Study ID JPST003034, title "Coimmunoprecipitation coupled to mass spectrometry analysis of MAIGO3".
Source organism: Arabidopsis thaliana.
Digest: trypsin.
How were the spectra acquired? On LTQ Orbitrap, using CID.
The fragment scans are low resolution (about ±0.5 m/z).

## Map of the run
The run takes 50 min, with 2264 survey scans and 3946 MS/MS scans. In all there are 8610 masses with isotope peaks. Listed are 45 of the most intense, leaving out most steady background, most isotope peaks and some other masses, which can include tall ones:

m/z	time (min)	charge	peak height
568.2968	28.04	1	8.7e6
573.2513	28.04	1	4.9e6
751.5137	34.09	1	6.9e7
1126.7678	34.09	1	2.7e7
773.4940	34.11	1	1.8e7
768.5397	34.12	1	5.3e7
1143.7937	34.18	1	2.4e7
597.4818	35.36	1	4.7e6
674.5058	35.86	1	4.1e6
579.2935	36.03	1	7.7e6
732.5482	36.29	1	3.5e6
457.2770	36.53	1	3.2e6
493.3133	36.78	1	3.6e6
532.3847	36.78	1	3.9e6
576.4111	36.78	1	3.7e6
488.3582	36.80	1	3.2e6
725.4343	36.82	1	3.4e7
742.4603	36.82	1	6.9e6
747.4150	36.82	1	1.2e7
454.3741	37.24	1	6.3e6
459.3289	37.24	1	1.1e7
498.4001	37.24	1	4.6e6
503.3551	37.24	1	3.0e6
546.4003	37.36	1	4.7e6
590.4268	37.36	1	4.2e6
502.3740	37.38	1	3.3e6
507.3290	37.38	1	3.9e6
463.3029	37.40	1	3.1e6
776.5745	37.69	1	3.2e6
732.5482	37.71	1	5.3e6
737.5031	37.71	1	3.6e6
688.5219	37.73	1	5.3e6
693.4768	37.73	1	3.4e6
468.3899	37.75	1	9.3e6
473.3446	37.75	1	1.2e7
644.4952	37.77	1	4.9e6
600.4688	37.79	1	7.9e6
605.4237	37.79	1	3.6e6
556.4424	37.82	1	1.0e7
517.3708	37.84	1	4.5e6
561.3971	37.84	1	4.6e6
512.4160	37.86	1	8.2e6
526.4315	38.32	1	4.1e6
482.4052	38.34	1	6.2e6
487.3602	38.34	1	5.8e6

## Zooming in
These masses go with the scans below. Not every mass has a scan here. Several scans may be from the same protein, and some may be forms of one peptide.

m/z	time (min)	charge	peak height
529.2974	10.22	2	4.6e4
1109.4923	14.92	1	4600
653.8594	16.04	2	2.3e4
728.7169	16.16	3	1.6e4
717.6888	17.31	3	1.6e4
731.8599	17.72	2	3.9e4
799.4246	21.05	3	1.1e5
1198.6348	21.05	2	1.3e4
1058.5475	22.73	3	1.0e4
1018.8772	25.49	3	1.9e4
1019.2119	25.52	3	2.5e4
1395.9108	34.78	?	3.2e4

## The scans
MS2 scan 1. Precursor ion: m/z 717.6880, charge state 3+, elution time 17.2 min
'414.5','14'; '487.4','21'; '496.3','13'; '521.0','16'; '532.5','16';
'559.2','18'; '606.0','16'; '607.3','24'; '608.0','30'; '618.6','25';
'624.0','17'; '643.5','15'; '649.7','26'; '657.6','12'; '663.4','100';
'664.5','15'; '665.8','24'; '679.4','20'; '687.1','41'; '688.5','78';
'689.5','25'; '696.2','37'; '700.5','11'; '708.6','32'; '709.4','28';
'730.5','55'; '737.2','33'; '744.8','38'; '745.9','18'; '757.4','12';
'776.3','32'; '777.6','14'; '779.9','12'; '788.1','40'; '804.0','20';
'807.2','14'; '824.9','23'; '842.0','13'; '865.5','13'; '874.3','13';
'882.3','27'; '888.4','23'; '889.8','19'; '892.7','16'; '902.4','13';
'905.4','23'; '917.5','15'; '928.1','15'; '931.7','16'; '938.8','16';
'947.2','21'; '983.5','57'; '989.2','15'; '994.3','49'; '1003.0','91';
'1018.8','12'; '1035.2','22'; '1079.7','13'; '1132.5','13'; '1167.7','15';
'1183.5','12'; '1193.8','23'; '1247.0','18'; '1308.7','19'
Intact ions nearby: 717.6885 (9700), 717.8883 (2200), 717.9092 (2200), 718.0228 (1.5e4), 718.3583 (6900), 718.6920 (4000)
Assignment: VSSSEAKVESLEELC(cam)QDLK (confidence 0.99)
Protein: Trans-Golgi network-localized SYP41-interacting protein 1 (TNO1, F4I9A2)
Peak identities: 663.4 -> y5 | 776.3 -> y6 | 905.4 -> y7 | 917.5 -> b9 | 559.2 -> b11++ | 624.0 -> b12++ | 688.5 -> b13++ | 744.8 -> b14++ | 824.9 -> b15++ | 1003.0 -> b18++ | 888.4 -> y7-NH3 | 664.5 -> y5 13C

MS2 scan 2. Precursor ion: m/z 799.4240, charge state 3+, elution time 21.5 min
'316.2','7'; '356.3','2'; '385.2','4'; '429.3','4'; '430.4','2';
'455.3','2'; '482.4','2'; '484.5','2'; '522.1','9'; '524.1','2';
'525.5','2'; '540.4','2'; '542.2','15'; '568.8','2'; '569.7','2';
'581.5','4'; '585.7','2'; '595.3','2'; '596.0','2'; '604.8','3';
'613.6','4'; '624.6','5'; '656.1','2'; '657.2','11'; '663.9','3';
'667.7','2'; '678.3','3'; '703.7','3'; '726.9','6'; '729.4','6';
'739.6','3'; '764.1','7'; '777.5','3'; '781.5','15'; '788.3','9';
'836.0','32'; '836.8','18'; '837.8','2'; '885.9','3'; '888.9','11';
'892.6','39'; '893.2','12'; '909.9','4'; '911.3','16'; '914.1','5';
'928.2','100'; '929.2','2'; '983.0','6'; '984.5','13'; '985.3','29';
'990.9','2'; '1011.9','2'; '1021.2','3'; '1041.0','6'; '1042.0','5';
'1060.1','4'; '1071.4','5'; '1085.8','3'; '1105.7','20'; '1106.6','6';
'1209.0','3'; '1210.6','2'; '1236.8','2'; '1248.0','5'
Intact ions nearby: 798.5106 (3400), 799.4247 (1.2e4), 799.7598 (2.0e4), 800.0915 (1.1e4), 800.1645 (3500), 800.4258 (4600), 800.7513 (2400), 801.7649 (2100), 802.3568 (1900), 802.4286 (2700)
Assignment: SVEIIALPVDLASEDPSEKIDR (confidence 0.90)
Peak identities: 836.0 -> y15++ | 892.6 -> y16++ | 928.2 -> y17++ | 984.5 -> y18++ | 657.2 -> y18+++ | 1041.0 -> y19++ | 1105.7 -> y20++ | 316.2 -> b3 | 429.3 -> b4 | 542.2 -> b5 | 385.2 -> y3-H2O

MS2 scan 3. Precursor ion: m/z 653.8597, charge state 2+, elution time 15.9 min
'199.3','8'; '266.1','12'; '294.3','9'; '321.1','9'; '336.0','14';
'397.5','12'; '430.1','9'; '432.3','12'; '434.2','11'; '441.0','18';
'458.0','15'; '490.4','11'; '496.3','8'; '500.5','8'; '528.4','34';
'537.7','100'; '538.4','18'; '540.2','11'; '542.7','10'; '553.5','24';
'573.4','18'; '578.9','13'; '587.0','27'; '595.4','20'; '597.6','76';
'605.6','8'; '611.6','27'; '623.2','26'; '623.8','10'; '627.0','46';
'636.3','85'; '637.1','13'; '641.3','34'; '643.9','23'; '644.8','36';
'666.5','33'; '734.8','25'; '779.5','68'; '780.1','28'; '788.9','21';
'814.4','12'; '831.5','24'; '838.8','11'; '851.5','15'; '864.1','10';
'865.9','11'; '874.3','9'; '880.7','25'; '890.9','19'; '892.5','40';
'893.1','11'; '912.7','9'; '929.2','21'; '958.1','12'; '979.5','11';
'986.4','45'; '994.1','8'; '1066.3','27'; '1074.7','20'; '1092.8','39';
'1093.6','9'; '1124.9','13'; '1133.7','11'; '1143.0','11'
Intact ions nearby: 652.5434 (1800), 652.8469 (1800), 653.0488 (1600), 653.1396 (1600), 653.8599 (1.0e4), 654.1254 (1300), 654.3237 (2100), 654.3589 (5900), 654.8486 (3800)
Assignment: ITSLLLESESSK (confidence 0.99)
Protein: Trans-Golgi network-localized SYP41-interacting protein 1 (TNO1, F4I9A2)
Peak identities: 321.1 -> y3 | 666.5 -> y6 | 779.5 -> y7 | 892.5 -> y8 | 1092.8 -> y10 | 597.6 -> y11++ | 528.4 -> b5 | 641.3 -> b6 | 986.4 -> b9 | 432.3 -> y4-H2O | 1074.7 -> y10-H2O | 500.5 -> a5 | 644.8 -> precursor-H2O++ | 1093.6 -> y10 13C

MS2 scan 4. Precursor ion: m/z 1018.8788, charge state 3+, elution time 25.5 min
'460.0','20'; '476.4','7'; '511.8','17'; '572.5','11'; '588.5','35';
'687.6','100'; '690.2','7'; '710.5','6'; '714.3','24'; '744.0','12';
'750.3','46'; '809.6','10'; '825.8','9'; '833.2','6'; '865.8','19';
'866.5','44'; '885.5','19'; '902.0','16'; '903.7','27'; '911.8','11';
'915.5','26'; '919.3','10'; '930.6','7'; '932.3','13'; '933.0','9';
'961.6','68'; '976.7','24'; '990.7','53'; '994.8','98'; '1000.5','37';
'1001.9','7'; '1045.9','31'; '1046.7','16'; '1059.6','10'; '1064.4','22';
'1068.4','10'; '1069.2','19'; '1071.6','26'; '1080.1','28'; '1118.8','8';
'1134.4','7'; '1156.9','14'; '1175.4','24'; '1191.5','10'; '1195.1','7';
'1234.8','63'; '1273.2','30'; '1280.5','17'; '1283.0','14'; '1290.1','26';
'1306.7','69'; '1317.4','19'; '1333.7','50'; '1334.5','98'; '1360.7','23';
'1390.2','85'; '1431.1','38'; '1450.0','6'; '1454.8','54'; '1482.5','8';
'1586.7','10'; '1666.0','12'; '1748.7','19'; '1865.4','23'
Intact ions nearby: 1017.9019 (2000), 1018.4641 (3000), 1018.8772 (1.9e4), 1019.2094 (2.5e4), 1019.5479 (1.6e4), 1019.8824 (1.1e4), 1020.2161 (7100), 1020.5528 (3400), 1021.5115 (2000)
Assignment: LLGILASNNPVVDPNFSESWTLVQALEK (confidence 0.90)
Protein: Trans-Golgi network-localized SYP41-interacting protein 1 (TNO1, F4I9A2)
Peak identities: 588.5 -> y5 | 687.6 -> y6 | 1080.1 -> y19++ | 1273.2 -> y23++ | 1306.7 -> b13 | 833.2 -> b16++ | 1333.7 -> b25++ | 1390.2 -> b26++ | 1454.8 -> b27++ | 1156.9 -> y10-H2O | 976.7 -> b10-NH3 | 932.3 -> b18-H2O++ or y16++

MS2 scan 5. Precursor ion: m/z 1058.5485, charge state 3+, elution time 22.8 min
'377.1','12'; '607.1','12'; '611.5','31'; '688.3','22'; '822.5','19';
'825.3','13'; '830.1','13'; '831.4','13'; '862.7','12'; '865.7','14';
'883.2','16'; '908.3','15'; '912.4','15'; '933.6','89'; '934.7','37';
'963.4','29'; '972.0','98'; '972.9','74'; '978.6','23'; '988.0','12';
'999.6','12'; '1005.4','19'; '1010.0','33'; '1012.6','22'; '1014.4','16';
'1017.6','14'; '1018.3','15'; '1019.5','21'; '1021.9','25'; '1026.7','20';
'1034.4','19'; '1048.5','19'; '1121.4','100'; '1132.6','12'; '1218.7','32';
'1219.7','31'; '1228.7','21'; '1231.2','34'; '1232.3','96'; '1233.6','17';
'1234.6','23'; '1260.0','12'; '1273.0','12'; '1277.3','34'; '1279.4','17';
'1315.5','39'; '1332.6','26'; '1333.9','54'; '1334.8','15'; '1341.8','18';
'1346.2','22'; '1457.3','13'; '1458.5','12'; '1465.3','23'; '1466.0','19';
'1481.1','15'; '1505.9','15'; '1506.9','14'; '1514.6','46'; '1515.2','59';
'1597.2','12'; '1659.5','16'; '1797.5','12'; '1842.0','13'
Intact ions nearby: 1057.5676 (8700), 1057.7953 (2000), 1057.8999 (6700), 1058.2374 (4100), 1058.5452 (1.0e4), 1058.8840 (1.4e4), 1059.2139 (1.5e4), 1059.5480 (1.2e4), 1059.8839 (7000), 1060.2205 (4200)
Assignment: TLFDKIN(deam)GIEVPSVDLVNGLDPQSPYDVK (confidence 0.80)
Protein: Trans-Golgi network-localized SYP41-interacting protein 1 (TNO1, F4I9A2), if the peptide is right
Peak identities: 933.6 -> y8 | 1048.5 -> y9 | 1218.7 -> y11 | 1332.6 -> y12 | 972.0 -> y18++ | 1021.9 -> y19++ | 1228.7 -> y23++ | 1132.6 -> b10 | 1842.0 -> b17 | 978.6 -> b18++ | 1121.4 -> b21++ | 1233.6 -> b23++ | 1277.3 -> b24++ | 1514.6 -> b28++ | 1012.6 -> y19-H2O++ | 934.7 -> y8 13C

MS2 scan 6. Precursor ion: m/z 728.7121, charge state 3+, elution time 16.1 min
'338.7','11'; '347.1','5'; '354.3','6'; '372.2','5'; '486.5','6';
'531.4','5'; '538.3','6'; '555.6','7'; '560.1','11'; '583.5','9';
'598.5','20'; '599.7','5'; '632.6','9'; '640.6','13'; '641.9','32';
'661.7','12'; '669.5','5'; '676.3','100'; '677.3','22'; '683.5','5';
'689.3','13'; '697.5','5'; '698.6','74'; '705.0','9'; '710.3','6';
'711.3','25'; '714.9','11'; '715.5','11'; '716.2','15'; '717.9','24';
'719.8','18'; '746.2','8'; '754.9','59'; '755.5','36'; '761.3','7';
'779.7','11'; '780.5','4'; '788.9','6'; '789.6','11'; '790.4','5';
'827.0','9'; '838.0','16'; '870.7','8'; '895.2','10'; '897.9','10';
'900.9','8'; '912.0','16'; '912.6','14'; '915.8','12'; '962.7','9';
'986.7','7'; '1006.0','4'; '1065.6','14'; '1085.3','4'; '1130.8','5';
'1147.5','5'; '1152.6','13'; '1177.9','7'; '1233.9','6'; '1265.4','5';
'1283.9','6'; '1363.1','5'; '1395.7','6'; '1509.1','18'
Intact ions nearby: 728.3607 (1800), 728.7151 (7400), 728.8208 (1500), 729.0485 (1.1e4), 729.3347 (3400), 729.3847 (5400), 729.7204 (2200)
Assignment: LLVQEQEAKENLIPASDMR (confidence 0.90)
Protein: Trans-Golgi network-localized SYP41-interacting protein 1 (TNO1, F4I9A2)
Peak identities: 676.3 -> y6 | 789.6 -> y7 | 583.5 -> b5 | 641.9 -> b11++ | 698.6 -> b12++ | 1509.1 -> b13 | 754.9 -> b13++ | 1006.0 -> b18++ | 746.2 -> b13-H2O++ | 555.6 -> a5 | 677.3 -> y6 13C | 790.4 -> y7 13C

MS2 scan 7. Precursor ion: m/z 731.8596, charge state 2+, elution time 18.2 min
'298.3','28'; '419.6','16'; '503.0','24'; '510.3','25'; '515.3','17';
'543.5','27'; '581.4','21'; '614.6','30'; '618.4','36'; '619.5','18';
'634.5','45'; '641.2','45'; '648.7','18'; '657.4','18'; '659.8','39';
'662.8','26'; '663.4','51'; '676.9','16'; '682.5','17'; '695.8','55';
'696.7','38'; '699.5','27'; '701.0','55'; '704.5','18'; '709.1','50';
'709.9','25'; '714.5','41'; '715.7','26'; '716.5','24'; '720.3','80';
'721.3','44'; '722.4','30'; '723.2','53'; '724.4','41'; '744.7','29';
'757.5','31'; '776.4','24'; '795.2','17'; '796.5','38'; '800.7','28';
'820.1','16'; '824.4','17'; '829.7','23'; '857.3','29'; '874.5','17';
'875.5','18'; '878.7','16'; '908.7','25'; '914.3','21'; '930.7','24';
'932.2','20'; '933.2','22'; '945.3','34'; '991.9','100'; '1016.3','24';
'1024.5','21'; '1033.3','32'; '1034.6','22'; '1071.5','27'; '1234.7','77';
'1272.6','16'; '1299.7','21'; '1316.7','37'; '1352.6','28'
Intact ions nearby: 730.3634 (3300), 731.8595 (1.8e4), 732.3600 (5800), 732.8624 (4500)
Assignment: VESLEELC(cam)QDLK (confidence 0.99)
Protein: Trans-Golgi network-localized SYP41-interacting protein 1 (TNO1, F4I9A2)
Peak identities: 663.4 -> y5 | 776.4 -> y6 | 1034.6 -> y8 | 1234.7 -> y10 | 682.5 -> y11++ | 800.7 -> b7 | 1316.7 -> b11 | 298.3 -> b3-H2O | 1071.5 -> b9-NH3 | 1299.7 -> b11-NH3 | 723.2 -> precursor-H2O++

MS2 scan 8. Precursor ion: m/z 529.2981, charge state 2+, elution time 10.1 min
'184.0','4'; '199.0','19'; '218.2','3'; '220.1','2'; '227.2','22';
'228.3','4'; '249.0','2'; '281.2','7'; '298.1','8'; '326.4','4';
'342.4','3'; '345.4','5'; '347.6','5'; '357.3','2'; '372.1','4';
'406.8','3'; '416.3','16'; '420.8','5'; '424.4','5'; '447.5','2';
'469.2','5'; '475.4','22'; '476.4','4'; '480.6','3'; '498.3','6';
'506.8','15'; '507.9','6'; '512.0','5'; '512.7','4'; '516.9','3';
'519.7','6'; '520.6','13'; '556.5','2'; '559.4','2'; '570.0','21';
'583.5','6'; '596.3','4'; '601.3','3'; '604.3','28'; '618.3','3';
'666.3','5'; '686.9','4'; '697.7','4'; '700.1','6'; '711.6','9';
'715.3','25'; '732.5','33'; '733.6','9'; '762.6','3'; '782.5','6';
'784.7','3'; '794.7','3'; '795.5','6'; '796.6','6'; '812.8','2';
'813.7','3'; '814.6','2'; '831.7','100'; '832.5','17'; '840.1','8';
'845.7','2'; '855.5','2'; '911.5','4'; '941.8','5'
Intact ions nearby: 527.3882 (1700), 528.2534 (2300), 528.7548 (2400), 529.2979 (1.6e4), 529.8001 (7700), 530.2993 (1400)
Assignment: LLVQEQEAK (confidence 0.99)
Protein: Trans-Golgi network-localized SYP41-interacting protein 1 (TNO1, F4I9A2)
Peak identities: 218.2 -> y2 | 475.4 -> y4 | 604.3 -> y5 | 732.5 -> y6 | 831.7 -> y7 | 416.3 -> y7++ | 227.2 -> b2 | 326.4 -> b3 | 583.5 -> b5 | 711.6 -> b6 | 911.5 -> b8 | 715.3 -> y6-NH3 | 520.6 -> precursor-H2O++ | 476.4 -> y4 13C | 733.6 -> y6 13C | 832.5 -> y7 13C

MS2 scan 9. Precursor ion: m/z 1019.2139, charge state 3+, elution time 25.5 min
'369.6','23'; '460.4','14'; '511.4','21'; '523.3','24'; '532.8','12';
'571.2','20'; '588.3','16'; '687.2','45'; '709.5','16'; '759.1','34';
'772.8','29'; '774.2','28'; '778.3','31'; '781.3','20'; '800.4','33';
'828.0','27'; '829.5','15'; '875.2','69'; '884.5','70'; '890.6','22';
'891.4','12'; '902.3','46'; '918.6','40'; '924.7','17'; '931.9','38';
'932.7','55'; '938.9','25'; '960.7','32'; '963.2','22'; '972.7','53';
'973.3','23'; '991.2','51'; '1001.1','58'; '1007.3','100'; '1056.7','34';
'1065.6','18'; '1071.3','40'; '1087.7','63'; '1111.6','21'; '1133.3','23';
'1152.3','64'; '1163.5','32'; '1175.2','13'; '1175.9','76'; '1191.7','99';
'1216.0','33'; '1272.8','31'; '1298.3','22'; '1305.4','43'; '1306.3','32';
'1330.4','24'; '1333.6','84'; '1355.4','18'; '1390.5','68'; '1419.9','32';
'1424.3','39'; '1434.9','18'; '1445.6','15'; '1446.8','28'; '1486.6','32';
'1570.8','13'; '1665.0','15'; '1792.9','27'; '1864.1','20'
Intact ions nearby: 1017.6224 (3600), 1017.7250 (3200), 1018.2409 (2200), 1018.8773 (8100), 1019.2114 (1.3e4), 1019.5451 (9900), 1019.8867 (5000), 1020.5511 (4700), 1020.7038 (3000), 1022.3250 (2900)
Assignment: LLGILASNNPVVDPNFSESWTLVQALEK as its M+1 isotope (confidence 0.90)
Protein: Trans-Golgi network-localized SYP41-interacting protein 1 (TNO1, F4I9A2)
Peak identities: 460.4 -> y4 | 588.3 -> y5 | 687.2 -> y6 | 800.4 -> y7 | 1087.7 -> y9 | 1390.5 -> y12 | 875.2 -> y15++ | 932.7 -> y16++ | 1272.8 -> y23++ | 1191.7 -> b12 | 759.1 -> b15++ | 1665.0 -> b16 | 1298.3 -> b24++ | 1333.6 -> b25++ | 571.2 -> y5-NH3 | 1445.6 -> b27-H2O++ | 973.3 -> y17-NH3++ or y17-H2O++

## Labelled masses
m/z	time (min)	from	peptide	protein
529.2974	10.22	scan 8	LLVQEQEAK	TNO1
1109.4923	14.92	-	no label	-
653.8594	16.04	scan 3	ITSLLLESESSK	TNO1
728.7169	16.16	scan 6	LLVQEQEAKENLIPASDMR	TNO1
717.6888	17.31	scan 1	VSSSEAKVESLEELC(cam)QDLK	TNO1
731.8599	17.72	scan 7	VESLEELC(cam)QDLK	TNO1
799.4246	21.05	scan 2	SVEIIALPVDLASEDPSEKIDR	-
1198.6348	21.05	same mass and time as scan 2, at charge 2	SVEIIALPVDLASEDPSEKIDR	-
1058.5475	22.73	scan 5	TLFDKIN(deam)GIEVPSVDLVNGLDPQSPYDVK (uncertain)	TNO1, if the peptide is right
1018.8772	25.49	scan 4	LLGILASNNPVVDPNFSESWTLVQALEK	TNO1
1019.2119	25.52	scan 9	LLGILASNNPVVDPNFSESWTLVQALEK as its M+1 isotope	TNO1
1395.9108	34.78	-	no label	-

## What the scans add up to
- Scans 1, 3, 4, 6, 7, 8 and 9: 6 peptides of Trans-Golgi network-localized SYP41-interacting protein 1 (TNO1, F4I9A2). These scans cover residues 1390-1408, 1435-1453, 1553-1580 and 1582-1593 of its 1767 residues. Scan 5 may belong here too.